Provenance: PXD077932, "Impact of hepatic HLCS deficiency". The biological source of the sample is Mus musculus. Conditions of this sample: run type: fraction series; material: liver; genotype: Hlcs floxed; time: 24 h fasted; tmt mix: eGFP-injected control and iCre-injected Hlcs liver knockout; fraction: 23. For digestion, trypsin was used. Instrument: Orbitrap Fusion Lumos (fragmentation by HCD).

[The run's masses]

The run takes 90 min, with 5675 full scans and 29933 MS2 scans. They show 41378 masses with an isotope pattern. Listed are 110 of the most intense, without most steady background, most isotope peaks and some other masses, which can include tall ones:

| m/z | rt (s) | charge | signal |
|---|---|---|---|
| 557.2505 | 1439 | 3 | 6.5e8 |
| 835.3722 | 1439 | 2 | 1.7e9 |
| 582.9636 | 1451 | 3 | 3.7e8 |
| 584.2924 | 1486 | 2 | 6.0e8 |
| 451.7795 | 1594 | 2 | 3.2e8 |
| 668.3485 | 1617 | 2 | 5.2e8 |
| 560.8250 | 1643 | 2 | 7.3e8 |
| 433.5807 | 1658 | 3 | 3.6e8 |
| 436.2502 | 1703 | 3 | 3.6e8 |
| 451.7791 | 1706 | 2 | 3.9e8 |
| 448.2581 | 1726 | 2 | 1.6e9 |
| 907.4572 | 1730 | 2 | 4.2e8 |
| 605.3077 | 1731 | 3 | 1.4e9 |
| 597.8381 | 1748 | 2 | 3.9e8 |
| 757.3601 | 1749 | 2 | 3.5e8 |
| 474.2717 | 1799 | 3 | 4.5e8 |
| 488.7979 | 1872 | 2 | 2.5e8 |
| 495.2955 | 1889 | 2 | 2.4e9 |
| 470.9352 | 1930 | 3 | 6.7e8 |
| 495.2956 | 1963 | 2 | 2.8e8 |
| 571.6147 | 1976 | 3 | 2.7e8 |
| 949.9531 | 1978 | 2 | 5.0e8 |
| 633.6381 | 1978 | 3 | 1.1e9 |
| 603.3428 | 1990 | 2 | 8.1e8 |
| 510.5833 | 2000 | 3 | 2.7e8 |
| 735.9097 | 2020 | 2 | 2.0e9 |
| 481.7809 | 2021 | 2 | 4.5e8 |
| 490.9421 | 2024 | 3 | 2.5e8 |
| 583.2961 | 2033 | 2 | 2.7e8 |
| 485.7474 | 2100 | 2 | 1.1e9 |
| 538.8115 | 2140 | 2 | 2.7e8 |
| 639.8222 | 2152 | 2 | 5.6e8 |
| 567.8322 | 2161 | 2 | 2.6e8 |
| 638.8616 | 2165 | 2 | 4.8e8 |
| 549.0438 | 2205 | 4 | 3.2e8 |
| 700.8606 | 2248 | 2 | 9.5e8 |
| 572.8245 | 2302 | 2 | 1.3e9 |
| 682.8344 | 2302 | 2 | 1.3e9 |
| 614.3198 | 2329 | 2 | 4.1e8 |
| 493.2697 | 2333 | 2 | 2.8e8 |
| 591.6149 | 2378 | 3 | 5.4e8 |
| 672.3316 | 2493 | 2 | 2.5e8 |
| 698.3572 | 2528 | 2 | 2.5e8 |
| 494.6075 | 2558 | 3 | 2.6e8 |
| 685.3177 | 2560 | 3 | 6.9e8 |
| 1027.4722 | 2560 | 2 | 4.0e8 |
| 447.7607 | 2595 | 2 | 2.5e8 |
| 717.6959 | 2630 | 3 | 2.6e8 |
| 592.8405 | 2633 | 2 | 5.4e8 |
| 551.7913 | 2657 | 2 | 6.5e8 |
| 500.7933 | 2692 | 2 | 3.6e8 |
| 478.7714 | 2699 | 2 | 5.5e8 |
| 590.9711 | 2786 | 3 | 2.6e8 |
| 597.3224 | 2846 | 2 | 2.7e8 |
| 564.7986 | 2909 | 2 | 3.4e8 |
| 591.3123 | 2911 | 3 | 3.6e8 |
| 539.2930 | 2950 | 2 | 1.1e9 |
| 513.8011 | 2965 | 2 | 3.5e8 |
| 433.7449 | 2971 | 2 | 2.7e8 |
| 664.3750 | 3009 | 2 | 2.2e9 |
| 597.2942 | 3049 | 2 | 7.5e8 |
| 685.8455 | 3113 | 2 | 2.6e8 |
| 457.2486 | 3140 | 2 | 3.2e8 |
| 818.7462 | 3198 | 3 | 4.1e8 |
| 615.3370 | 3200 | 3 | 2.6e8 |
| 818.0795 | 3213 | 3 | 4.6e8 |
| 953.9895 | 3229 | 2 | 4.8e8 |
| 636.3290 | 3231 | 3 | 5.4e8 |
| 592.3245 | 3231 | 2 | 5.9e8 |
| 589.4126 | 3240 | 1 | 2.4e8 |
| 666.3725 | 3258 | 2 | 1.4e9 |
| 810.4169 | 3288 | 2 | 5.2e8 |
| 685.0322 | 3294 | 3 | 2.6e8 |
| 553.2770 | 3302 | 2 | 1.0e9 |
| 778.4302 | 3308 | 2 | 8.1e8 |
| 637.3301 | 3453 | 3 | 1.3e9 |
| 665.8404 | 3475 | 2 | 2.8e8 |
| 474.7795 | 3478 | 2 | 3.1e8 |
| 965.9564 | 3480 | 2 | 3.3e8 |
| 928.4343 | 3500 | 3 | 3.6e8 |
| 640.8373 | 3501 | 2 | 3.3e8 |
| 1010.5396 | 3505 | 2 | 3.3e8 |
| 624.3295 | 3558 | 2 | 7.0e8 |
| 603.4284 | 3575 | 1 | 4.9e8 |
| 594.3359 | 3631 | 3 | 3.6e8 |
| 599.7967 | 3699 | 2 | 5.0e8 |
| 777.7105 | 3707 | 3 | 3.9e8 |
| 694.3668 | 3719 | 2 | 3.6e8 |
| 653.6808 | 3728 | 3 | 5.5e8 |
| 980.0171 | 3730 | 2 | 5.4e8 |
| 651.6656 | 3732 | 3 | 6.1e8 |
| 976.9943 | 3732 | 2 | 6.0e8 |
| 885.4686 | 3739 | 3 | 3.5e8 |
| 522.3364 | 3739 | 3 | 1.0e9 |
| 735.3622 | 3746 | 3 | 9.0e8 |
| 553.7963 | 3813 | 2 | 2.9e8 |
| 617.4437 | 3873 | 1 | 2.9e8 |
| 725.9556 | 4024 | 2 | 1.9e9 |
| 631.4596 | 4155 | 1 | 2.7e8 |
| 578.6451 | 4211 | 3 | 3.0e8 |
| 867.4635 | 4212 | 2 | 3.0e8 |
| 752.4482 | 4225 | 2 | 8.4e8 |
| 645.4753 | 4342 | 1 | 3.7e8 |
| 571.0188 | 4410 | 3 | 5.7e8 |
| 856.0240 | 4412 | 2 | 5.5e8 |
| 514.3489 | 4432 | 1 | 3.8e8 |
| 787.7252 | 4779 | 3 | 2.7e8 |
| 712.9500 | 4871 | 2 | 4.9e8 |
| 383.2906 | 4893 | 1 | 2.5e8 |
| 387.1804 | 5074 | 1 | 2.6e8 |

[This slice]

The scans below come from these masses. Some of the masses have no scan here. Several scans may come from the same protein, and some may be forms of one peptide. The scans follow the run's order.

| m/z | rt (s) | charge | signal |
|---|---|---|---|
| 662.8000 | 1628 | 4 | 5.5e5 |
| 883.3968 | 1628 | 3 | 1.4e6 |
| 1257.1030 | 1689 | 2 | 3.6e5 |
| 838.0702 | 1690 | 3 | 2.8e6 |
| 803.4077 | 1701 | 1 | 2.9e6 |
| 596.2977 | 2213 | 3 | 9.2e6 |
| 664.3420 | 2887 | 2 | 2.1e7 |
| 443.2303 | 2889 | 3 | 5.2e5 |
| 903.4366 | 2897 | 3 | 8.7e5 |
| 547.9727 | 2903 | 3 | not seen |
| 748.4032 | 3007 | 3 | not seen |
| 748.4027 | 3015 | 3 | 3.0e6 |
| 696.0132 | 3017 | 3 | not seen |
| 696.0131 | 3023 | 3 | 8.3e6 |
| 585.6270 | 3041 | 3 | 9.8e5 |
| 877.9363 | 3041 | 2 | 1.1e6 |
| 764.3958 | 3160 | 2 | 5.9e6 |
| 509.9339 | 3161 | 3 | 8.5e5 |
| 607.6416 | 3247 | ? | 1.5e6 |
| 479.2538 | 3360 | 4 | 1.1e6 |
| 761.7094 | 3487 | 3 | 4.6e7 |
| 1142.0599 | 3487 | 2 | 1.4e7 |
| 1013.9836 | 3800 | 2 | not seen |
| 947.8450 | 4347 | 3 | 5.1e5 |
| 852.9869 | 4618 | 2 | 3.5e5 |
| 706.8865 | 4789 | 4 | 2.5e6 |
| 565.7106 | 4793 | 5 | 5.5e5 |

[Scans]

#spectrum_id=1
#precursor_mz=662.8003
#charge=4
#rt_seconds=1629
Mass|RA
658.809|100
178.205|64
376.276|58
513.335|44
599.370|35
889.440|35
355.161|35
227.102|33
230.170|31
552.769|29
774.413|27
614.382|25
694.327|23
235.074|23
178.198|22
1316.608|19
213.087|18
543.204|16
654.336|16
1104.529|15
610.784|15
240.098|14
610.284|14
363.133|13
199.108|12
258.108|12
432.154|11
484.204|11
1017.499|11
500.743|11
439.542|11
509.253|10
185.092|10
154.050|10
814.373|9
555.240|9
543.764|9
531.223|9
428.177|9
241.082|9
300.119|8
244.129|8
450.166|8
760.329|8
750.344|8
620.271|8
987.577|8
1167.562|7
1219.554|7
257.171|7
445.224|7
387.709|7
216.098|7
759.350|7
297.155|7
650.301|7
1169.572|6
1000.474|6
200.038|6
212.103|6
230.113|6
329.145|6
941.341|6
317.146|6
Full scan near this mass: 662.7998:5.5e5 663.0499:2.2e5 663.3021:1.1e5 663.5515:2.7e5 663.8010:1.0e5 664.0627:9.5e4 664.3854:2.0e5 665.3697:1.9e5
Assignments: 658.809 (y9^2+); 376.276 (y1); 513.335 (y2); 889.440 (y5); 355.161 (int. PEQ); 227.102 (int. PE); 230.170 (intact tag); 552.769 (y7^2+); 774.413 (y4); 614.382 (y3); 694.327 (y10^2+); 235.074 (b2); 1316.608 (y9); 213.087 (int. PD); 543.204 (int. PDSQD); 1104.529 (y7); 610.784 (y8^2+ M+1); 240.098 (int. EQ-H2O); 610.284 (y8^2+); 363.133 (b3); 199.108 (int. PE-CO); 258.108 (int. EQ); 432.154 (b4-H2O); 484.204 (int. PEQE); 1017.499 (y6); 500.743 (y6-NH3^2+); 439.542 (y9^3+); 509.253 (y6^2+); 185.092 (int. SP); 555.240 (int. PEQEA); 543.764 (y7-H2O^2+); 531.223 (b5-H2O); 428.177 (int. PDSQ); 300.119 (int. PDS); 450.166 (b4); 760.329 (b8-H2O); 620.271 (b6); 1219.554 (y8); 257.171 (y2^2+); 445.224 (y5^2+); 387.709 (y4^2+); 216.098 (int. QS); 297.155 (y5^3+); 650.301 (y9-NH3^2+); 1000.474 (y6-NH3); 212.103 (int. AAS-H2O); 230.113 (int. AAS); 329.145 (int. QEA)
Leading candidate: SM[Oxidation]QSVAASPEQEAPDSQDC[Carbamidomethyl]THK[TMT6plex]
Confidence: very strong
Other candidates: nothing close

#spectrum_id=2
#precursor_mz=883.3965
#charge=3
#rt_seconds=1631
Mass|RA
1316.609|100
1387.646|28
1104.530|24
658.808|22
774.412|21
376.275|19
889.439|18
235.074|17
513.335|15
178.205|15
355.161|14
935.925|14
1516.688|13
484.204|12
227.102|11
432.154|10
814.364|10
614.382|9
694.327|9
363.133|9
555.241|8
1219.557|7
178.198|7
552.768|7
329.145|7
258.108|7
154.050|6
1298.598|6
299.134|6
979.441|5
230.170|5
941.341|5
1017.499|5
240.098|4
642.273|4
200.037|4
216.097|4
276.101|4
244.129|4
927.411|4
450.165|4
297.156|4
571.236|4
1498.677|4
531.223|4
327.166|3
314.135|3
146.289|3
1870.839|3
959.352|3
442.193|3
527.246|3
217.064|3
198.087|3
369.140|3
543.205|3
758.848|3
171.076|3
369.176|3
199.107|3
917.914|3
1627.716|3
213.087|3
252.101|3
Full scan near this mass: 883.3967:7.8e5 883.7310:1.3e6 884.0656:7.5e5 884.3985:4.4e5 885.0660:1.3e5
The same neutral mass as scan 1, at another charge and at about the same time. Recurring here: scan 1's y5, y6, y7, y7^2+, y8, y9, y9^2+ and y10^2+.
Assignments: 1316.609 (y9); 1387.646 (y10); 1104.530 (y7); 658.808 (y9^2+); 774.412 (y4); 376.275 (y1); 889.439 (y5); 235.074 (b2); 513.335 (y2); 355.161 (int. PEQ); 935.925 (y14^2+); 1516.688 (y11); 484.204 (int. PEQE); 227.102 (int. PE); 432.154 (b4-H2O); 814.364 (y12-NH3^2+); 614.382 (y3); 694.327 (y10^2+); 363.133 (b3); 555.241 (int. PEQEA); 1219.557 (y8); 552.768 (y7^2+); 329.145 (int. QEA); 258.108 (int. EQ); 1298.598 (y9-H2O); 299.134 (b3-CH4SO); 979.441 (y15^2+); 230.170 (intact tag); 1017.499 (y6); 240.098 (int. EQ-H2O); 216.097 (int. QS); 276.101 (int. M[Oxidation]Q); 927.411 (y14-NH3^2+); 450.165 (b4); 1498.677 (y11-H2O); 531.223 (b5-H2O); 327.166 (int. AASP); 314.135 (int. SPE); 1870.839 (y14); 442.193 (int. SPEQ); 217.064 (b2-H2O); 198.087 (int. QS-H2O); 543.205 (int. PDSQD); 758.848 (y11^2+); 171.076 (b2-CH4SO); 199.107 (int. PE-CO); 1627.716 (y12-NH3); 213.087 (int. PD)
Leading candidate: SM[Oxidation]QSVAASPEQEAPDSQDC[Carbamidomethyl]THK[TMT6plex]
Confidence: very strong
Other candidates: nothing close

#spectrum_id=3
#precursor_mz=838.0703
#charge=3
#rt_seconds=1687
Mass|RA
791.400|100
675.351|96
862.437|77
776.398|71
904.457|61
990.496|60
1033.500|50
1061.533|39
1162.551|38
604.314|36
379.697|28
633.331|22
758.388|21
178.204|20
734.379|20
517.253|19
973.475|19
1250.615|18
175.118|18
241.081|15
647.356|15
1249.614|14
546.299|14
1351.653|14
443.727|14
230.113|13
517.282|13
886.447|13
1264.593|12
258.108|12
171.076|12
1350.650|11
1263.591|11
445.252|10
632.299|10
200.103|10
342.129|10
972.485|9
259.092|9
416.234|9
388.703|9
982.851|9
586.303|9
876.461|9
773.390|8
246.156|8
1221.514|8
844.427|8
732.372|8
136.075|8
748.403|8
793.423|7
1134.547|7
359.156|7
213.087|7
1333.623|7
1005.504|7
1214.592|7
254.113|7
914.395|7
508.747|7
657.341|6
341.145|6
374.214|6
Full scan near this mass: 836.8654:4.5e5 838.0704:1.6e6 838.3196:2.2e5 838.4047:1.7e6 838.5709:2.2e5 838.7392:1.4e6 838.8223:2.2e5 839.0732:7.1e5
Assignments: 791.400 (y8); 675.351 (b5); 862.437 (y9); 776.398 (b6); 904.457 (b7); 990.496 (y10); 1033.500 (b8); 1061.533 (y11); 1162.551 (b9); 604.314 (b4); 633.331 (y6); 758.388 (b6-H2O); 734.379 (y7); 973.475 (y10-NH3); 1250.615 (y13 M+1); 175.118 (y1); 241.081 (int. EE-H2O); 647.356 (a5); 1249.614 (y13); 546.299 (y5); 1351.653 (y14 M+1); 230.113 (int. TQ); 517.282 (b3); 886.447 (b7-H2O); 1264.593 (b10 M+1); 258.108 (int. QE); 1350.650 (y14); 1263.591 (b10); 445.252 (y4); 200.103 (int. AQ); 972.485 (y10-H2O); 259.092 (int. EE); 416.234 (b2); 586.303 (b4-H2O); 876.461 (a7); 773.390 (y8-H2O); 246.156 (y2); 844.427 (y9-H2O); 748.403 (a6); 1134.547 (a9); 359.156 (int. TQE); 1333.623 (y14-NH3); 1005.504 (a8); 657.341 (b5-H2O); 341.145 (int. TQE-H2O); 374.214 (y3)
Leading candidate: [TMT6plex]-GETSATQEETSTAQAGTSTAQAR
Confidence: very strong
Other candidates: nothing close

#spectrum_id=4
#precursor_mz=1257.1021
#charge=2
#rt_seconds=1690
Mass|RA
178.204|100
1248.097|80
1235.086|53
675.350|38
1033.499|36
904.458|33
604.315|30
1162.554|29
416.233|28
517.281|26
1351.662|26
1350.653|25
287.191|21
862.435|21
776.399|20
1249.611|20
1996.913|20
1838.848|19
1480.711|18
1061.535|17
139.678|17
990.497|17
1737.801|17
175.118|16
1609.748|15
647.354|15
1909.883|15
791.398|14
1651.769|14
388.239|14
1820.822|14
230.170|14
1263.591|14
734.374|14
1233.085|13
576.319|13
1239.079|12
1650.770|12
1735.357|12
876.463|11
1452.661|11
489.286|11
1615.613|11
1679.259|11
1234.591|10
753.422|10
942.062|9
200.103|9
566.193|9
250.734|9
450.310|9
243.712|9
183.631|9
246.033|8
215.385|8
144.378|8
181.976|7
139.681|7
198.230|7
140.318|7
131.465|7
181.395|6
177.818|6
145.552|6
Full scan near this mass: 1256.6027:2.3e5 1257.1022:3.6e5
Assignments: 1248.097 (p-NH3^2+); 675.350 (b5); 1033.499 (b8); 904.458 (b7); 604.315 (b4); 1162.554 (b9); 416.233 (b2); 517.281 (b3); 1351.662 (y14 M+1); 1350.653 (y14); 287.191 (b1); 862.435 (y9); 776.399 (b6); 1249.611 (y13); 1061.535 (y11); 990.497 (y10); 175.118 (y1); 647.354 (a5); 791.398 (y8); 1651.769 (b14 M+1); 388.239 (a2); 1820.822 (y18-NH3); 230.170 (intact tag); 1263.591 (b10); 734.374 (y7); 576.319 (a4); 1650.770 (b14); 876.463 (a7); 489.286 (a3); 200.103 (int. AQ)
Leading candidate: [TMT6plex]-GETSATQEETSTAQAGTSTAQAR via the M+1 peak
Confidence: very strong
Other candidates: nothing close

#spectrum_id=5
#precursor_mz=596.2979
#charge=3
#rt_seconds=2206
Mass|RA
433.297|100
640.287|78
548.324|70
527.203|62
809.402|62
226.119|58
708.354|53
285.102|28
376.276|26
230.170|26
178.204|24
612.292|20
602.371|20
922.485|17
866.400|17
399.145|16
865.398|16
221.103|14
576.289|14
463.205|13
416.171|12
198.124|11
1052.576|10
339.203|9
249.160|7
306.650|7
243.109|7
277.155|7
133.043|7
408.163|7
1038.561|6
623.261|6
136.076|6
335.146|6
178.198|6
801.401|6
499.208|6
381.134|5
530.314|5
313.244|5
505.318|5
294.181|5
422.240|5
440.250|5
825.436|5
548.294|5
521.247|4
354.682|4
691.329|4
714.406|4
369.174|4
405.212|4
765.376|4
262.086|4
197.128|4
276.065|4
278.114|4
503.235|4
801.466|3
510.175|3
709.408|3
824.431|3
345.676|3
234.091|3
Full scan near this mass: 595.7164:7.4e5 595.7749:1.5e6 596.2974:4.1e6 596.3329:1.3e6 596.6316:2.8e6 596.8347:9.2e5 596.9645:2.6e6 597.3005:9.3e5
Assignments: 433.297 (y2); 640.287 (b5); 548.324 (y3); 527.203 (b4); 809.402 (y5); 226.119 (int. PQ); 708.354 (y4); 285.102 (b2); 376.276 (y1); 230.170 (intact tag); 612.292 (a5); 922.485 (y6); 866.400 (b7 M+1); 399.145 (b3); 865.398 (b7); 221.103 (b2-CH4SO); 576.289 (b5-CH4SO); 463.205 (b4-CH4SO); 198.124 (int. PQ-CO); 339.203 (int. QIP); 243.109 (int. NQ); 133.043 (imm(C(cam))); 623.261 (b5-NH3); 335.146 (b3-CH4SO); 801.401 (b7-CH4SO); 499.208 (a4); 381.134 (b3-H2O); 530.314 (y3-H2O); 440.250 (int. PQIT); 354.682 (y4^2+); 691.329 (y4-NH3); 369.174 (b6^2+); 262.086 (int. TC[Carbamidomethyl]); 276.065 (int. C[Carbamidomethyl]D); 510.175 (b4-NH3); 345.676 (y4-H2O^2+); 234.091 (int. TC[Carbamidomethyl]-CO)
Leading candidate: M[Oxidation]HNQIPQITC[Carbamidomethyl]DGK[TMT6plex]
Confidence: strong
Other candidates: nothing close

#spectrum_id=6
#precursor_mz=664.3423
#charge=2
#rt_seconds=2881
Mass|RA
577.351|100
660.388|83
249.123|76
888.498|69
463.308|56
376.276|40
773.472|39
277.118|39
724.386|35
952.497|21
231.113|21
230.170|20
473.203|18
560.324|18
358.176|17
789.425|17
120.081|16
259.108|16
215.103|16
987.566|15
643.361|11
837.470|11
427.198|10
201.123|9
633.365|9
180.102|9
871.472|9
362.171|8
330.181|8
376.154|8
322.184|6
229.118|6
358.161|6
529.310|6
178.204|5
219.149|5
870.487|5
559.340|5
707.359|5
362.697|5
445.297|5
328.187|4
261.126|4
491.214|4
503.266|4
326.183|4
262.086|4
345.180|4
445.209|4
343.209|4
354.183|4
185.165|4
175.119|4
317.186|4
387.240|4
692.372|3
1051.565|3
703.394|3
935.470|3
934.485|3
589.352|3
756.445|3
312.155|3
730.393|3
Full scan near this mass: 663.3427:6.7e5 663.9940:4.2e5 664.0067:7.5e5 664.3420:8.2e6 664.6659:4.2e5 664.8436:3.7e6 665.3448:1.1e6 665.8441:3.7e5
Assignments: 577.351 (y3); 660.388 (y4-CH4SO); 249.123 (a2); 888.498 (y6-CH4SO); 463.308 (y2); 376.276 (y1); 773.472 (y5-CH4SO); 277.118 (b2); 724.386 (y4); 952.497 (y6); 230.170 (intact tag); 473.203 (b4-H2O); 560.324 (y3-NH3); 358.176 (b3-H2O); 120.081 (imm(F)); 259.108 (b2-H2O); 215.103 (int. VD); 987.566 (y7-CH4SO); 837.470 (y5); 201.123 (int. DL-CO); 362.171 (int. FVD); 376.154 (int. DLM[Oxidation]); 229.118 (int. DL); 559.340 (y3-H2O); 707.359 (y4-NH3); 362.697 (y4^2+); 445.297 (y2-H2O); 328.187 (int. VDL); 261.126 (int. LM[Oxidation]); 491.214 (b4); 262.086 (int. M[Oxidation]N); 354.183 (y4-NH3^2+); 1051.565 (y7); 935.470 (y6-NH3); 934.485 (y6-H2O)
Leading candidate: EFVDLM[Oxidation]NSK[TMT6plex]
Confidence: very strong
Other candidates: nothing close

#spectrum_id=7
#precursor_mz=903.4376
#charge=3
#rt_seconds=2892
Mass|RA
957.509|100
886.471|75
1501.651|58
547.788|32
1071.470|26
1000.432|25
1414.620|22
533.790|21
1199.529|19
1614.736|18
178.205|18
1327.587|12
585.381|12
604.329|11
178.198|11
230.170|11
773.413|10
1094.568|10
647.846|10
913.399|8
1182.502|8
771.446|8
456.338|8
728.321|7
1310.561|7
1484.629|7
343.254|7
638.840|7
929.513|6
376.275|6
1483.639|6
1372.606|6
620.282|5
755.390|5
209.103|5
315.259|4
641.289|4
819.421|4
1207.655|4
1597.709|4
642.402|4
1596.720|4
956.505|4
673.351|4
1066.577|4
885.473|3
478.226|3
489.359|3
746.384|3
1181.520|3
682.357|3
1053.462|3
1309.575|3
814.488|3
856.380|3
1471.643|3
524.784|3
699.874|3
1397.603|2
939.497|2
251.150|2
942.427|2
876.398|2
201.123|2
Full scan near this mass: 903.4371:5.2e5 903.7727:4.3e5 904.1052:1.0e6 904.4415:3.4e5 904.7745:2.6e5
Assignments: 957.509 (b7); 886.471 (b6); 1501.651 (y14); 547.788 (b8^2+); 1071.470 (y10); 1000.432 (y9); 1414.620 (y13); 1199.529 (y11); 1614.736 (y15); 1327.587 (y12); 585.381 (b3); 604.329 (b9^2+); 230.170 (intact tag); 1094.568 (b8); 647.846 (b10^2+); 913.399 (y8); 1182.502 (y11-NH3); 771.446 (b5); 456.338 (b2); 728.321 (y6); 1310.561 (y12-NH3); 1484.629 (y14-NH3); 343.254 (b1); 638.840 (b10-H2O^2+); 929.513 (a7); 1483.639 (y14-H2O); 755.390 (b12^2+); 209.103 (int. AH); 315.259 (a1); 641.289 (y5); 819.421 (b13^2+); 1207.655 (b9); 1597.709 (y15-NH3); 642.402 (b4); 1596.720 (y15-H2O); 1066.577 (a8); 478.226 (y4); 746.384 (b12-H2O^2+); 1181.520 (y11-H2O); 682.357 (b11-H2O^2+); 1053.462 (y10-H2O); 1309.575 (y12-H2O); 856.380 (y7); 1397.603 (y13-NH3); 939.497 (b7-H2O); 251.150 (int. HL); 876.398 (y16^2+); 201.123 (int. LS)
Leading candidate: [TMT6plex]-LLEGEDAHLSSQQASGQSYSSRE
Confidence: very strong
Other candidates: nothing close

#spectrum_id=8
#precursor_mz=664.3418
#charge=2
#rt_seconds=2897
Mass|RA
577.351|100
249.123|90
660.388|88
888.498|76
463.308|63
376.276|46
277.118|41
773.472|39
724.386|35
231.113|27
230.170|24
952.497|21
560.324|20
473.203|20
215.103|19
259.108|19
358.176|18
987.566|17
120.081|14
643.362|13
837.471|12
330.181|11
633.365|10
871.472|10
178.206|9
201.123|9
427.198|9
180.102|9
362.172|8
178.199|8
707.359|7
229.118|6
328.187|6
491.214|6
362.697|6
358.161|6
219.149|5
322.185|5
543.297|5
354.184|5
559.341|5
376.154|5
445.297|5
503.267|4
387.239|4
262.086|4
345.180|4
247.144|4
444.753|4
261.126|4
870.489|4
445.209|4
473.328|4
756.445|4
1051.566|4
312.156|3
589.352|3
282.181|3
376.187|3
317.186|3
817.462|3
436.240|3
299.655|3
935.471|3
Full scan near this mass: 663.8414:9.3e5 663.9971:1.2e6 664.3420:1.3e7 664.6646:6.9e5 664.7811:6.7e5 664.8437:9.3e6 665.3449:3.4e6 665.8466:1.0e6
The same precursor as scan 6 and at about the same time. Recurring here: that scan's y1, y2, y3, y4, y4^2+, y5, y6 and y7.
Assignments: 577.351 (y3); 249.123 (a2); 660.388 (y4-CH4SO); 888.498 (y6-CH4SO); 463.308 (y2); 376.276 (y1); 277.118 (b2); 773.472 (y5-CH4SO); 724.386 (y4); 230.170 (intact tag); 952.497 (y6); 560.324 (y3-NH3); 473.203 (b4-H2O); 215.103 (int. VD); 259.108 (b2-H2O); 358.176 (b3-H2O); 987.566 (y7-CH4SO); 120.081 (imm(F)); 837.471 (y5); 201.123 (int. DL-CO); 362.172 (int. FVD); 707.359 (y4-NH3); 229.118 (int. DL); 328.187 (int. VDL); 491.214 (b4); 362.697 (y4^2+); 219.149 (int. FV-CO); 354.184 (y4-NH3^2+); 559.341 (y3-H2O); 376.154 (int. DLM[Oxidation]); 445.297 (y2-H2O); 262.086 (int. M[Oxidation]N); 247.144 (int. FV); 261.126 (int. LM[Oxidation]); 1051.566 (y7); 376.187 (b3); 935.471 (y6-NH3)
Leading candidate: EFVDLM[Oxidation]NSK[TMT6plex]
Confidence: very strong
Other candidates: nothing close

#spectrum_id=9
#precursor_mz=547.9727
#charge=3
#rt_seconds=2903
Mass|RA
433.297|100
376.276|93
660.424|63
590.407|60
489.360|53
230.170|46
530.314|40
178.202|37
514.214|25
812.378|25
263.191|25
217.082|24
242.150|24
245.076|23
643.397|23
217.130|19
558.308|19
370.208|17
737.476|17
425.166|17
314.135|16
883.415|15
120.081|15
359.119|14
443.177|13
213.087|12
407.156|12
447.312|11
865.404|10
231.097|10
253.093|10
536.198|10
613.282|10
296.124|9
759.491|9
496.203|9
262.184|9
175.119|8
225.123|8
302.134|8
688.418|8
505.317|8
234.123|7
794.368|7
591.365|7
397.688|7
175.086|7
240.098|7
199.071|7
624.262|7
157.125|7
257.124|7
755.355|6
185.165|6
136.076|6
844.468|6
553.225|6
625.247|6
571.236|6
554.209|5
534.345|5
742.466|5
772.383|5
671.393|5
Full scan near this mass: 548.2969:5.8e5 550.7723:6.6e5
Assignments: 433.297 (y2); 376.276 (y1); 660.424 (y4); 230.170 (intact tag); 530.314 (y3-NH3); 514.214 (int. PDTEA); 812.378 (b7); 242.150 (b2); 643.397 (y4-NH3); 370.208 (b3); 314.135 (int. PDT); 883.415 (b8); 443.177 (int. PDTE); 865.404 (b8-H2O); 613.282 (int. PDTEAV); 296.124 (int. PDT-H2O); 759.491 (y5); 225.123 (b2-NH3); 302.134 (int. TEA); 794.368 (b7-H2O); 742.466 (y5-NH3)
Leading candidate: LQQPDTEAVLNGK[TMT6plex]
Confidence: very strong
Other candidates: nothing close

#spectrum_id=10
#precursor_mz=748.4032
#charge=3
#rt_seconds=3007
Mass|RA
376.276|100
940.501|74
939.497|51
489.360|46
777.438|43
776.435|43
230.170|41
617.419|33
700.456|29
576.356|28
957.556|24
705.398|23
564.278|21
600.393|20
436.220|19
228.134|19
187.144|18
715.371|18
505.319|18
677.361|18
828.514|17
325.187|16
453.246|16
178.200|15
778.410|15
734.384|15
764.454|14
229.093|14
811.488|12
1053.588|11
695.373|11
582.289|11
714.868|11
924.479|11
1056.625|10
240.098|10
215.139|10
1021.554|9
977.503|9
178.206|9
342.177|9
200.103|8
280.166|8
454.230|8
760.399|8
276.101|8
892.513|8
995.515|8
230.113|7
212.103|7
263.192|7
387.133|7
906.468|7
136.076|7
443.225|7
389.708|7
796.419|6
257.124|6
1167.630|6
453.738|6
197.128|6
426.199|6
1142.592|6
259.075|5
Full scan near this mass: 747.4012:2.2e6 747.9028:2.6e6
Assignments: 376.276 (y1); 489.360 (y2); 230.170 (intact tag); 617.419 (y3); 700.456 (y4-CH4SO); 957.556 (y6-CH4SO); 564.278 (b5-H2O); 600.393 (y3-NH3); 436.220 (b4-H2O); 677.361 (b6-H2O); 828.514 (y5-CH4SO); 325.187 (int. PVQ); 453.246 (int. PVQQ); 778.410 (b7-H2O); 764.454 (y4); 695.373 (b6); 582.289 (b5); 924.479 (b8); 1056.625 (y7-CH4SO); 1021.554 (y6); 977.503 (b9-H2O); 454.230 (b4); 892.513 (y5); 995.515 (b9); 906.468 (b8-H2O); 796.419 (b7)
Leading candidate: EPVQQLTQAQVEQM[Oxidation]QLK[TMT6plex]
Confidence: very strong
Other candidates: nothing close

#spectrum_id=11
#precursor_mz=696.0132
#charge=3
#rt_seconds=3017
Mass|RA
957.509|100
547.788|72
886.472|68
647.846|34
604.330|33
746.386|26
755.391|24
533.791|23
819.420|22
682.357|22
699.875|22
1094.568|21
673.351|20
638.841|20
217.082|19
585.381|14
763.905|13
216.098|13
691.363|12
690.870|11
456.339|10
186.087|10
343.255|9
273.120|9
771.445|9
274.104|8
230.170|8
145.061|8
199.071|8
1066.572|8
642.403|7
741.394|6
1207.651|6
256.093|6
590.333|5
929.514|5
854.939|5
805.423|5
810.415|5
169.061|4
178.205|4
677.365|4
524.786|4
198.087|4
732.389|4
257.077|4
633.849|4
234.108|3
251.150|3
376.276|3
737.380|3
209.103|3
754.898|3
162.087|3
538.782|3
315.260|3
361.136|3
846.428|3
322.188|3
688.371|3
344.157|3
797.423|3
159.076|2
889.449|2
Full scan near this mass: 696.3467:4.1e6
Relative to scan 7, this peptide measures about 622.27 Da lighter. Recurring here: scan 7's b7, b8, b8^2+, b9, b9^2+, b10^2+, b12^2+ and b13^2+. Shifted by that mass: that scan's y7 to 234.108 (y2 here).
Assignments: 957.509 (b7); 547.788 (b8^2+); 886.472 (b6); 647.846 (b10^2+); 604.330 (b9^2+); 746.386 (b12-H2O^2+); 755.391 (b12^2+); 819.420 (b13^2+); 682.357 (b11-H2O^2+); 1094.568 (b8); 638.841 (b10-H2O^2+); 217.082 (y2-NH3); 585.381 (b3); 216.098 (y2-H2O); 691.363 (b11^2+); 456.339 (b2); 186.087 (int. GQ); 343.255 (b1); 273.120 (y3-H2O); 771.445 (b5); 274.104 (y3-NH3); 230.170 (intact tag); 145.061 (int. SG); 1066.572 (a8); 642.403 (b4); 1207.651 (b9); 929.514 (a7); 854.939 (b14^2+); 810.415 (b13-H2O^2+); 234.108 (y2); 251.150 (int. HL); 209.103 (int. AH); 538.782 (b8-H2O^2+); 315.260 (a1); 361.136 (y4-NH3); 846.428 (b14-NH3^2+); 322.188 (int. AHL); 344.157 (int. SQQ); 159.076 (int. AS); 889.449 (b15-H2O^2+)
Leading candidate: [TMT6plex]-LLEGEDAHLSSQQASGQS
Confidence: very strong
Other candidates: nothing close

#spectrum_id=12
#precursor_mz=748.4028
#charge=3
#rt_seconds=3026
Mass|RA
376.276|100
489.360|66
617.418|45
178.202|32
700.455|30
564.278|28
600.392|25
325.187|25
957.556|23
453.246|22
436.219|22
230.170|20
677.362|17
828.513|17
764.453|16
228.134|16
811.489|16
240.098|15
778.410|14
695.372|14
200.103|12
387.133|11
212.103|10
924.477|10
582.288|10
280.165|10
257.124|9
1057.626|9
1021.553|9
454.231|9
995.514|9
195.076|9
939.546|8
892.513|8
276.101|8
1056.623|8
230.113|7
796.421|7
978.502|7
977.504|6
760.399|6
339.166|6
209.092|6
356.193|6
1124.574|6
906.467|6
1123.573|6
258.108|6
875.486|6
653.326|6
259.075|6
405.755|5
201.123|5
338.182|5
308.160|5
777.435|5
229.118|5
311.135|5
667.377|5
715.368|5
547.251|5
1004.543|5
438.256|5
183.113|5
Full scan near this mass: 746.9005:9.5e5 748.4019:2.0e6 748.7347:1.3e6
Same precursor as scan 10 and at about the same time. Recurring here: scan 10's b8, b9, y1, y2, y3, y4, y5 and y6.
Assignments: 376.276 (y1); 489.360 (y2); 617.418 (y3); 700.455 (y4-CH4SO); 564.278 (b5-H2O); 600.392 (y3-NH3); 325.187 (int. PVQ); 957.556 (y6-CH4SO); 453.246 (int. PVQQ); 436.219 (b4-H2O); 230.170 (intact tag); 677.362 (b6-H2O); 828.513 (y5-CH4SO); 764.453 (y4); 228.134 (int. VQ); 240.098 (int. EQ-H2O); 778.410 (b7-H2O); 695.372 (b6); 200.103 (int. QA); 212.103 (int. TQ-H2O); 924.477 (b8); 582.288 (b5); 257.124 (int. QQ); 1057.626 (y7-CH4SO M+1); 1021.553 (y6); 454.231 (b4); 995.514 (b9); 892.513 (y5); 276.101 (int. QM[Oxidation]); 1056.623 (y7-CH4SO); 230.113 (int. TQ); 796.421 (b7); 978.502 (b9-H2O M+1); 977.504 (b9-H2O); 209.092 (b2-H2O); 356.193 (int. VQQ); 1124.574 (b10 M+1); 906.467 (b8-H2O); 1123.573 (b10); 258.108 (int. EQ); 875.486 (y5-NH3); 201.123 (int. VE-CO); 308.160 (b3-H2O); 229.118 (int. VE); 667.377 (a6)
Leading candidate: EPVQQLTQAQVEQM[Oxidation]QLK[TMT6plex]
Confidence: very strong
Other candidates: nothing close

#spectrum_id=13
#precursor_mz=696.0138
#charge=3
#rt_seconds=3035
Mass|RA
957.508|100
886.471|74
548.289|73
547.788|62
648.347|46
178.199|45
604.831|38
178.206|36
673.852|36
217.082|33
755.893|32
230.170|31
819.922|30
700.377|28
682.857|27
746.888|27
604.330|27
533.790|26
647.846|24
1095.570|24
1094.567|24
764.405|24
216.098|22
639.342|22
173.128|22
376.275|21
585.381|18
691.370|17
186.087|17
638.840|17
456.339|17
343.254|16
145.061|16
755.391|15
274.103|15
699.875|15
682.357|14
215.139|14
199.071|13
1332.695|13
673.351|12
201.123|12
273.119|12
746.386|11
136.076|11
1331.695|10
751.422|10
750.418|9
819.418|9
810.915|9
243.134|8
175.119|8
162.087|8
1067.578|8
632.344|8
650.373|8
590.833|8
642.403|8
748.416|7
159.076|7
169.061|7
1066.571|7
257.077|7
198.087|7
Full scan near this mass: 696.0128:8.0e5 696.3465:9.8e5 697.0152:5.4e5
Same precursor as scan 11 and at about the same time. The peaks in common include scan 11's b6, b7, b8, b8^2+, b9^2+, b10^2+, b12^2+ and b13^2+.
Assignments: 957.508 (b7); 886.471 (b6); 548.289 (b8^2+ M+1); 547.788 (b8^2+); 604.831 (b9^2+ M+1); 217.082 (y2-NH3); 230.170 (intact tag); 604.330 (b9^2+); 647.846 (b10^2+); 1095.570 (b8 M+1); 1094.567 (b8); 216.098 (y2-H2O); 639.342 (b10-H2O^2+ M+1); 173.128 (int. LS-CO); 585.381 (b3); 186.087 (int. GQ); 638.840 (b10-H2O^2+); 456.339 (b2); 343.254 (b1); 145.061 (int. SG); 755.391 (b12^2+); 274.103 (y3-NH3); 682.357 (b11-H2O^2+); 215.139 (int. LE-CO); 201.123 (int. LS); 273.119 (y3-H2O); 746.386 (b12-H2O^2+); 819.418 (b13^2+); 810.915 (b13-NH3^2+); 243.134 (int. LE); 1067.578 (a8 M+1); 642.403 (b4); 159.076 (int. AS); 1066.571 (a8)
Leading candidate: [TMT6plex]-LLEGEDAHLSSQQASGQS
Confidence: very strong
Other candidates: nothing close

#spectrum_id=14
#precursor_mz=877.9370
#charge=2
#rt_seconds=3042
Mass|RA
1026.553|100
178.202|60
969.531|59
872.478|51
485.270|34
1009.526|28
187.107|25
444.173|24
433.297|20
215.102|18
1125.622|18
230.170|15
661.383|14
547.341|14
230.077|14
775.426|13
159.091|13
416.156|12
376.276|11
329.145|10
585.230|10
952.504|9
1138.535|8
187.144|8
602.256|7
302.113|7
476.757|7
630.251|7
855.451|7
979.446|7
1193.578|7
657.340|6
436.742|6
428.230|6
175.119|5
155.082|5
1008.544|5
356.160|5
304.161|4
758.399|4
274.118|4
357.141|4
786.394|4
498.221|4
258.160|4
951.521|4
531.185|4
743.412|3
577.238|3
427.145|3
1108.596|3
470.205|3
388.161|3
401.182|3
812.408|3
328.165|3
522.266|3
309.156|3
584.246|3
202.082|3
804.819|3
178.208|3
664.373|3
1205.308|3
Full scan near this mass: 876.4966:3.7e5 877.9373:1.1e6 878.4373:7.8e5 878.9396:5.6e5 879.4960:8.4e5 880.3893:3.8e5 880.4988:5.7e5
Assignments: 1026.553 (y8); 969.531 (y7); 872.478 (y6); 485.270 (y7^2+); 1009.526 (y8-NH3); 187.107 (a2); 444.173 (b4); 433.297 (y2); 215.102 (b2); 1125.622 (y9); 230.170 (intact tag); 661.383 (y4); 547.341 (y3); 230.077 (int. ND); 775.426 (y5); 159.091 (imm(W)); 416.156 (int. NDW); 376.276 (y1); 329.145 (b3); 952.504 (y7-NH3); 602.256 (a5); 302.113 (int. DW); 476.757 (y7-NH3^2+); 630.251 (b5); 855.451 (y6-NH3); 155.082 (int. GP); 758.399 (y5-NH3); 274.118 (int. DW-CO); 427.145 (b4-NH3); 1108.596 (y9-NH3); 401.182 (int. DWV); 309.156 (int. PPN); 202.082 (int. ND-CO)
Leading candidate: DVNDWVGPPNNNGK[TMT6plex]
Confidence: very strong
Other candidates: nothing close

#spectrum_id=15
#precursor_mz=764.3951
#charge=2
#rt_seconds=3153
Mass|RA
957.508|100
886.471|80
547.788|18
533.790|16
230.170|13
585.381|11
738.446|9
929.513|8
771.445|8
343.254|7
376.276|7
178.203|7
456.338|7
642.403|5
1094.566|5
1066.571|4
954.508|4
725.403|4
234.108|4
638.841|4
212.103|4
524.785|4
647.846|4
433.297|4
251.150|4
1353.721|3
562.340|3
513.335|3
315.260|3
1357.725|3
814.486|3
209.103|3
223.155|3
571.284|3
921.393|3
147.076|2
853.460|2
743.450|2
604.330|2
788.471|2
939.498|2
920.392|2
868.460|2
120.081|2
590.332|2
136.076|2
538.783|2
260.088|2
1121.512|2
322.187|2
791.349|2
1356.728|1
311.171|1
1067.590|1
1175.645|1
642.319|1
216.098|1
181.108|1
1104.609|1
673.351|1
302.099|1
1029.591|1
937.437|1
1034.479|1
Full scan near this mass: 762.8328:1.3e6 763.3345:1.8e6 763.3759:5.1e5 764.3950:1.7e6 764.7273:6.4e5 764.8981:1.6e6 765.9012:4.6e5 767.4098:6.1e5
Against scan 11, the neutral mass is about 558.24 Da lighter. Recurring here: that scan's b4, b5, b6, b7, b8, b8^2+, b9^2+ and b10^2+.
Assignments: 957.508 (b7); 886.471 (b6); 547.788 (b8^2+); 230.170 (intact tag); 585.381 (b3); 929.513 (a7); 771.445 (b5); 343.254 (b1); 456.338 (b2); 642.403 (b4); 1094.566 (b8); 1066.571 (a8); 234.108 (y2); 638.841 (b10-H2O^2+); 647.846 (b10^2+); 251.150 (int. HL); 315.260 (a1); 209.103 (int. AH); 223.155 (int. HL-CO); 571.284 (y5); 147.076 (y1); 743.450 (a5); 604.330 (b9^2+); 939.498 (b7-H2O); 868.460 (b6-H2O); 538.783 (b8-H2O^2+); 322.187 (int. AHL); 642.319 (y6); 216.098 (y2-H2O); 181.108 (int. AH-CO); 302.099 (int. GED)
Leading candidate: [TMT6plex]-LLEGEDAHLSSQ
Confidence: very strong
Other candidates: nothing close

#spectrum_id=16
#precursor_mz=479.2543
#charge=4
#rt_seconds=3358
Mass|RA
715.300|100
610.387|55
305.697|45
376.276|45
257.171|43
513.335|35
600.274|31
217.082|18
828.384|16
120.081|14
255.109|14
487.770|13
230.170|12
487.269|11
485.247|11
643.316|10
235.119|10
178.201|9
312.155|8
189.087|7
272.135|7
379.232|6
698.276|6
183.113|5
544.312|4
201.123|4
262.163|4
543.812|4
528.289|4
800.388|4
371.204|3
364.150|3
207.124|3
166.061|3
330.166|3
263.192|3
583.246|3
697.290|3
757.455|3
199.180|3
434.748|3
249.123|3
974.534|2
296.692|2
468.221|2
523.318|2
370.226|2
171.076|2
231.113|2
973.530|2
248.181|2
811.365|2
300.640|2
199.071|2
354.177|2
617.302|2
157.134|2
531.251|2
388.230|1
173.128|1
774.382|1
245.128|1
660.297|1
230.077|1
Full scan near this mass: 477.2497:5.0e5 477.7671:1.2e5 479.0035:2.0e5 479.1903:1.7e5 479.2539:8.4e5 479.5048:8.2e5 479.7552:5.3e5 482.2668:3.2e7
Assignments: 715.300 (b6); 610.387 (y3); 305.697 (y3^2+); 376.276 (y1); 257.171 (y2^2+); 513.335 (y2); 600.274 (b5); 217.082 (int. SE); 828.384 (b7); 120.081 (imm(F)); 255.109 (b2-NH3); 487.770 (y6^2+ M+1); 230.170 (intact tag); 487.269 (y6^2+); 485.247 (b4); 235.119 (int. PH); 312.155 (int. ISE-H2O); 189.087 (int. SE-CO); 272.135 (b2); 379.232 (y4^2+); 698.276 (b6-NH3); 183.113 (int. IS-H2O); 544.312 (y7^2+ M+1); 201.123 (int. IS); 543.812 (y7^2+); 800.388 (a7); 371.204 (b3); 364.150 (int. SEF); 207.124 (int. PH-CO); 330.166 (int. ISE); 583.246 (b5-NH3); 697.290 (b6-H2O); 757.455 (y4); 434.748 (y5-H2O^2+); 468.221 (b4-NH3); 973.530 (y6); 811.365 (b7-NH3); 300.640 (b5^2+); 199.071 (int. SE-H2O); 354.177 (b3-NH3); 173.128 (int. IS-CO); 245.128 (int. FP); 230.077 (int. ND)
Leading candidate: DRVNDDLISEFPHK[TMT6plex]
Confidence: very strong
Other candidates: nothing close

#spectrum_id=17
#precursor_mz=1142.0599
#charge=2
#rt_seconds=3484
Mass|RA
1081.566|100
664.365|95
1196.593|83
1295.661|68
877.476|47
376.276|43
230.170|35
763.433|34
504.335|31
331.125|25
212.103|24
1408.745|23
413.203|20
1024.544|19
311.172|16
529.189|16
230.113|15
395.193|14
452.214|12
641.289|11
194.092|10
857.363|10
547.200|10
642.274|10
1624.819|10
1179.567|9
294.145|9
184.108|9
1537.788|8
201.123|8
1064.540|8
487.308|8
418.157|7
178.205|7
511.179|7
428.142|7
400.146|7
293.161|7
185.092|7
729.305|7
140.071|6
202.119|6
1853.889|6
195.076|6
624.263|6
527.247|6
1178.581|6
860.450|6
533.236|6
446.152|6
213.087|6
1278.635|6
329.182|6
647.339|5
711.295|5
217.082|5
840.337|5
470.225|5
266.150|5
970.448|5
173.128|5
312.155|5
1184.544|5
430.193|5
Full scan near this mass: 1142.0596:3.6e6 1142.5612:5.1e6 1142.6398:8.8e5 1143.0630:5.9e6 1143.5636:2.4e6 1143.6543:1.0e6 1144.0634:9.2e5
Assignments: 1081.566 (y7); 664.365 (y3); 1196.593 (y8); 1295.661 (y9); 877.476 (y5); 376.276 (y1); 230.170 (intact tag); 763.433 (y4); 504.335 (y2); 331.125 (int. TGGD); 212.103 (b2-H2O); 1408.745 (y10); 413.203 (b4-NH3); 1024.544 (y6); 311.172 (b3-H2O); 230.113 (b2); 641.289 (b7-H2O); 857.363 (b9-H2O); 642.274 (b7-NH3); 1624.819 (y12); 1179.567 (y8-NH3); 1537.788 (y11); 201.123 (int. TV); 1064.540 (y7-NH3); 487.308 (y2-NH3); 729.305 (b8-NH3); 202.119 (a2); 1853.889 (y15); 527.247 (b6-NH3); 1178.581 (y8-H2O); 860.450 (y5-NH3); 213.087 (b2-NH3); 1278.635 (y9-NH3); 329.182 (b3); 647.339 (y3-NH3); 217.082 (int. SE); 470.225 (b5-NH3); 970.448 (b10-H2O); 173.128 (int. TV-CO); 312.155 (b3-NH3); 1184.544 (b12-H2O)
Leading candidate: QTVTGGDSEIVDGFNVC[Carbamidomethyl]QK[TMT6plex]
Confidence: very strong
Other candidates: nothing close

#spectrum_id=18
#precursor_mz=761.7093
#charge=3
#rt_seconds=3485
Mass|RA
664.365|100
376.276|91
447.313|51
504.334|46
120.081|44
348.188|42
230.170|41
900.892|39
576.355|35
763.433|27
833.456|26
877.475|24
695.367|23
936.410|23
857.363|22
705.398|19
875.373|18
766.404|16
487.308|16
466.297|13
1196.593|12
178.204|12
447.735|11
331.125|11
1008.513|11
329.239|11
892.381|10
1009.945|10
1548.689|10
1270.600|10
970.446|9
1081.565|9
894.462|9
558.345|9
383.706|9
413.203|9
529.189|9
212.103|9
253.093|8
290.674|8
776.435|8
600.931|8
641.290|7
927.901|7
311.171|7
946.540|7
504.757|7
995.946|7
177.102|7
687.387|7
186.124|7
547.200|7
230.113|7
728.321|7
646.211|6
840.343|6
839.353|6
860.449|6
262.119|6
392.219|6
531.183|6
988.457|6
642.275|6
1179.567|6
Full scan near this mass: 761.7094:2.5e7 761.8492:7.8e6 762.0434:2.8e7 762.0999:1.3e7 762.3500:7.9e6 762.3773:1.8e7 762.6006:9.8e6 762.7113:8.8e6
Same neutral mass as scan 17, in a different charge state and at about the same time. The peaks in common include that scan's b2, y1, y2, y3, y4, y5, y7 and y8.
Assignments: 664.365 (y3); 376.276 (y1); 504.334 (y2); 120.081 (imm(F)); 230.170 (intact tag); 763.433 (y4); 877.475 (y5); 857.363 (b9-H2O); 875.373 (b9); 487.308 (y2-NH3); 1196.593 (y8); 331.125 (int. TGGD); 970.446 (b10-H2O); 1081.565 (y7); 413.203 (b4-NH3); 212.103 (b2-H2O); 641.290 (b7-H2O); 311.171 (b3-H2O); 230.113 (b2); 728.321 (b8-H2O); 860.449 (y5-NH3); 262.119 (int. FN); 988.457 (b10); 642.275 (b7-NH3); 1179.567 (y8-NH3)
Leading candidate: QTVTGGDSEIVDGFNVC[Carbamidomethyl]QK[TMT6plex]
Confidence: very strong
Other candidates: nothing close

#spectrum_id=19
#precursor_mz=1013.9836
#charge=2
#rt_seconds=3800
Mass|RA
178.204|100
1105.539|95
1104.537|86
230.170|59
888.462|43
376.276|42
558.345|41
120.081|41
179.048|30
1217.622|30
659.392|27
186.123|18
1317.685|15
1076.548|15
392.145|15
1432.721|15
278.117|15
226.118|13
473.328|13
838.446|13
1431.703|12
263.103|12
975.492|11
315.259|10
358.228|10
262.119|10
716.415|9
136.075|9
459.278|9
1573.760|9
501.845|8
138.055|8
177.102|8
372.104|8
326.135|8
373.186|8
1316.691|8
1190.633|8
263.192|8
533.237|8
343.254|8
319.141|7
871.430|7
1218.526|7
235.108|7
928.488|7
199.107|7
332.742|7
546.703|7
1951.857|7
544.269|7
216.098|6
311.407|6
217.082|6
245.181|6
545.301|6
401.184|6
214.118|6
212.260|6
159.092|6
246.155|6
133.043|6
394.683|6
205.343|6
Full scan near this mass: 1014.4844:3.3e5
Assignments: 1105.539 (b9 M+1); 1104.537 (b9); 230.170 (intact tag); 888.462 (b7); 558.345 (b3); 120.081 (imm(F)); 179.048 (y1); 1217.622 (b10); 659.392 (b4); 1076.548 (a9); 278.117 (y2); 1431.703 (b12); 975.492 (b8); 358.228 (b1); 716.415 (b5); 459.278 (b2); 1316.691 (b11); 319.141 (int. GFN); 871.430 (b7-NH3); 216.098 (int. TGG); 133.043 (imm(C(cam)))
Leading candidate: [TMT6plex]-QTVTGGDSEIVDGFNVC[Carbamidomethyl]
Confidence: very strong
Other candidates: nothing close

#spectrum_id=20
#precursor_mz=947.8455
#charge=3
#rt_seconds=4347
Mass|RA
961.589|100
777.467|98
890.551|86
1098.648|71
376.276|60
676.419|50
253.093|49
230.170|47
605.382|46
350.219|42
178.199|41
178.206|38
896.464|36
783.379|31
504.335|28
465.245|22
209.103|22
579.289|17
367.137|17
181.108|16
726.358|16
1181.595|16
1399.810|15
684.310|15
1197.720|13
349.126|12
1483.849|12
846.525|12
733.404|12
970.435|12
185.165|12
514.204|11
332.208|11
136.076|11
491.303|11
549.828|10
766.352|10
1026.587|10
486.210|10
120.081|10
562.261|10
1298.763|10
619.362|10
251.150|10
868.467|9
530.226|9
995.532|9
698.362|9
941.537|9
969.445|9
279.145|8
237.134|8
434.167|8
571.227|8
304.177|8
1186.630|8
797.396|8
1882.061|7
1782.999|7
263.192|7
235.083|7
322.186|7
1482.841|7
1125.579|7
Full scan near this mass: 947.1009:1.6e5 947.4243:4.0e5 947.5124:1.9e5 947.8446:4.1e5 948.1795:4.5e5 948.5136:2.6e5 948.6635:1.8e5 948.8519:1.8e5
Assignments: 961.589 (y7); 777.467 (y5); 890.551 (y6); 1098.648 (y8); 376.276 (y1); 676.419 (y4); 230.170 (intact tag); 605.382 (y3); 504.335 (y2); 209.103 (int. HA); 181.108 (int. HA-CO); 1399.810 (y11); 1197.720 (y9); 549.828 (y8^2+); 120.081 (imm(F)); 1298.763 (y10); 237.134 (int. VH); 434.167 (int. DNFG); 322.186 (int. HAI)
Leading candidate: [TMT6plex]-HDNFGIVEGLMTTVHAITATQK[TMT6plex]
Confidence: very strong
Other candidates: nothing close

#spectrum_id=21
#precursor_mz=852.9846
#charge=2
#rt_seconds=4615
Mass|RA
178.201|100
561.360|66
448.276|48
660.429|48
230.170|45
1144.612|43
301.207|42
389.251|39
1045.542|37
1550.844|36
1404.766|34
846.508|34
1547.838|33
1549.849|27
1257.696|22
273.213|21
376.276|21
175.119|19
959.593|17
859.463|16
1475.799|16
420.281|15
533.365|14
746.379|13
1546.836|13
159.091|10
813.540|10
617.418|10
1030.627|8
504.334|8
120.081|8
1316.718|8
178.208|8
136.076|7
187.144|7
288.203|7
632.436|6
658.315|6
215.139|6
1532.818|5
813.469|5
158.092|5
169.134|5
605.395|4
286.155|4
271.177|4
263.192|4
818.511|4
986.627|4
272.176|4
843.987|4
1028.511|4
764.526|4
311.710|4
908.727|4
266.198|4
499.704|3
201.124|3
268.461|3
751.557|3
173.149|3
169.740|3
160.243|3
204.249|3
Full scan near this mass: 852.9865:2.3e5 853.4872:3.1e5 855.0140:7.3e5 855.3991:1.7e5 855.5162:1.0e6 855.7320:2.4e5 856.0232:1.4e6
Assignments: 561.360 (b3); 448.276 (b2); 660.429 (b4); 230.170 (intact tag); 1144.612 (y10); 301.207 (b1); 389.251 (y3); 1045.542 (y9); 1404.766 (y12); 846.508 (b5); 1257.696 (y11); 273.213 (a1); 175.119 (y1); 959.593 (b6); 859.463 (y8); 420.281 (a2); 533.365 (a3); 746.379 (y7); 159.091 (imm(W)); 1030.627 (b7); 120.081 (imm(F)); 1316.718 (b10); 187.144 (int. TL-CO); 288.203 (y2); 632.436 (a4); 658.315 (y6-NH3); 215.139 (int. TL); 158.092 (y1-NH3); 286.155 (int. VW); 271.177 (y2-NH3); 818.511 (a5); 843.987 (p-H2O^2+); 1028.511 (y9-NH3)
Leading candidate: [TMT6plex]-AFIVWLANGDTLR
Confidence: very strong
Other candidates: nothing close

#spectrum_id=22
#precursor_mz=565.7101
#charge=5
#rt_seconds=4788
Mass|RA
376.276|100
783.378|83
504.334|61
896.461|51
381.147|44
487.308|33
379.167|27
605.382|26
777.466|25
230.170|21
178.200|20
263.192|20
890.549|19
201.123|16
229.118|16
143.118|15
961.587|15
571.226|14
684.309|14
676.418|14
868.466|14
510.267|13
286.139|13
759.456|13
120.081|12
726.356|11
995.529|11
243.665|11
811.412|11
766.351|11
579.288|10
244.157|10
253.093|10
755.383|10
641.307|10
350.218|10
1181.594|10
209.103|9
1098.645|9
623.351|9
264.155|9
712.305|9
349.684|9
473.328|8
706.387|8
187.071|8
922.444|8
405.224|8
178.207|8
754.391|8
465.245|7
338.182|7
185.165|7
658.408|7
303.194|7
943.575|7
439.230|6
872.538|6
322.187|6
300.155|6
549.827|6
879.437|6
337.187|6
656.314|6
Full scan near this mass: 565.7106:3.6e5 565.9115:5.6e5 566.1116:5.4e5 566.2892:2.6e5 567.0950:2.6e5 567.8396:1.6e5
Relative to scan 20, the neutral mass is about 17.00 Da lighter. Shared peaks include scan 20's y2, y3, y4, y5, y6, y7, y8 and y8^2+.
Assignments: 376.276 (y1); 783.378 (b7); 504.334 (y2); 896.461 (b8); 487.308 (y2-NH3); 605.382 (y3); 777.466 (y5); 230.170 (intact tag); 890.549 (y6); 201.123 (int. TV); 229.118 (int. VE); 961.587 (y7); 676.418 (y4); 868.466 (a8); 286.139 (int. VEG); 759.456 (y5-H2O); 120.081 (imm(F)); 726.356 (b6); 995.529 (b9); 766.351 (b7-NH3); 579.288 (b5); 244.157 (y2-NH3^2+); 253.093 (int. HD); 755.383 (a7); 350.218 (b3); 1181.594 (b11); 209.103 (int. HA); 1098.645 (y8); 187.071 (int. EG); 465.245 (b4); 338.182 (int. TVH); 185.165 (a2); 658.408 (y4-H2O); 303.194 (y3^2+); 943.575 (y7-H2O); 439.230 (int. TTVH); 872.538 (y6-H2O); 322.187 (int. HAI); 300.155 (int. EGL); 549.827 (y8^2+); 879.437 (b8-NH3)
Leading candidate: VIHDNFGIVEGLMTTVHAITATQK[TMT6plex]
Confidence: very strong
Other candidates: nothing close

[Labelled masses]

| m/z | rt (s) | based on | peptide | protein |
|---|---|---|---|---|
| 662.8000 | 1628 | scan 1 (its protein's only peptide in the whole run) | SM[Oxidation]QSVAASPEQEAPDSQDC[Carbamidomethyl]THK[TMT6plex] | Golga4 (rests on one peptide) |
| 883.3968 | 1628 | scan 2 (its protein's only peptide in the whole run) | SM[Oxidation]QSVAASPEQEAPDSQDC[Carbamidomethyl]THK[TMT6plex] | Golga4 (rests on one peptide) |
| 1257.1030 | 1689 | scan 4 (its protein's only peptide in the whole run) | [TMT6plex]-GETSATQEETSTAQAGTSTAQAR via the M+1 peak | Ifi204 (rests on one peptide) |
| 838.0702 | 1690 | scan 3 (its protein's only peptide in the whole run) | [TMT6plex]-GETSATQEETSTAQAGTSTAQAR | Ifi204 (rests on one peptide) |
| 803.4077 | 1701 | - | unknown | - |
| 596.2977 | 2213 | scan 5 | M[Oxidation]HNQIPQITC[Carbamidomethyl]DGK[TMT6plex] | Ddx1 |
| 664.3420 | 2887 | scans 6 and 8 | EFVDLM[Oxidation]NSK[TMT6plex] | Bbox1 |
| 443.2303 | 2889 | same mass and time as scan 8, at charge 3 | EFVDLM[Oxidation]NSK[TMT6plex] | Bbox1 |
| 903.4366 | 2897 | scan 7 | [TMT6plex]-LLEGEDAHLSSQQASGQSYSSRE | KRT16 of Homo sapiens (or a close relative), a contaminant |
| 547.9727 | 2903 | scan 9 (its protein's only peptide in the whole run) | LQQPDTEAVLNGK[TMT6plex] | Clns1a (rests on one peptide) |
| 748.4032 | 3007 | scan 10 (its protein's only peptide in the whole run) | EPVQQLTQAQVEQM[Oxidation]QLK[TMT6plex] | Srm (rests on one peptide) |
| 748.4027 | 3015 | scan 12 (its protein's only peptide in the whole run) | EPVQQLTQAQVEQM[Oxidation]QLK[TMT6plex] | Srm (rests on one peptide) |
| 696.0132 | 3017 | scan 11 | [TMT6plex]-LLEGEDAHLSSQQASGQS | KRT16 of Homo sapiens (or a close relative), a contaminant |
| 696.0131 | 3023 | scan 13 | [TMT6plex]-LLEGEDAHLSSQQASGQS | KRT16 of Homo sapiens (or a close relative), a contaminant |
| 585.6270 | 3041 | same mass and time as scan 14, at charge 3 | DVNDWVGPPNNNGK[TMT6plex] | Amy1 |
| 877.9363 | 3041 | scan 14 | DVNDWVGPPNNNGK[TMT6plex] | Amy1 |
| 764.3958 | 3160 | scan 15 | [TMT6plex]-LLEGEDAHLSSQ | KRT16 of Homo sapiens (or a close relative), a contaminant |
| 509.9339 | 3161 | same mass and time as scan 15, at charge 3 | [TMT6plex]-LLEGEDAHLSSQ | KRT16 of Homo sapiens (or a close relative), a contaminant |
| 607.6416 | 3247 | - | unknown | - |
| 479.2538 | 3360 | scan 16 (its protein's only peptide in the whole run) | DRVNDDLISEFPHK[TMT6plex] | Dlg3 (rests on one peptide) |
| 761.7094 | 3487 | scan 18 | QTVTGGDSEIVDGFNVC[Carbamidomethyl]QK[TMT6plex] | Bbox1 |
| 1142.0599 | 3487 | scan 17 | QTVTGGDSEIVDGFNVC[Carbamidomethyl]QK[TMT6plex] | Bbox1 |
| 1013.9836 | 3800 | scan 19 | [TMT6plex]-QTVTGGDSEIVDGFNVC[Carbamidomethyl] | Bbox1 |
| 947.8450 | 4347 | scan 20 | [TMT6plex]-HDNFGIVEGLMTTVHAITATQK[TMT6plex] | Gapdh |
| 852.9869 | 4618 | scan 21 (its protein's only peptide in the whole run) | [TMT6plex]-AFIVWLANGDTLR | Tbl2 (rests on one peptide) |
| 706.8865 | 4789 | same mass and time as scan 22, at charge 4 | VIHDNFGIVEGLMTTVHAITATQK[TMT6plex] | Gapdh |
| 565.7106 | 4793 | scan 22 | VIHDNFGIVEGLMTTVHAITATQK[TMT6plex] | Gapdh |

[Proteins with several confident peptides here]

- Scans 6, 8, 17, 18 and 19: 3 peptides of Gamma-butyrobetaine dioxygenase (Bbox1, Q924Y0). These scans cover residues 222-240 and 316-324 of its 387 residues.
- Scans 7, 11, 13 and 15: 3 peptides of Keratin, type I cytoskeletal 16 (KRT16, P08779, Homo sapiens), a common contaminant. These scans cover residues 420-442 of its 473 residues.
- Scans 20 and 22: 2 peptides of Glyceraldehyde-3-phosphate dehydrogenase (Gapdh, P16858). These scans cover residues 161-184 of its 333 residues.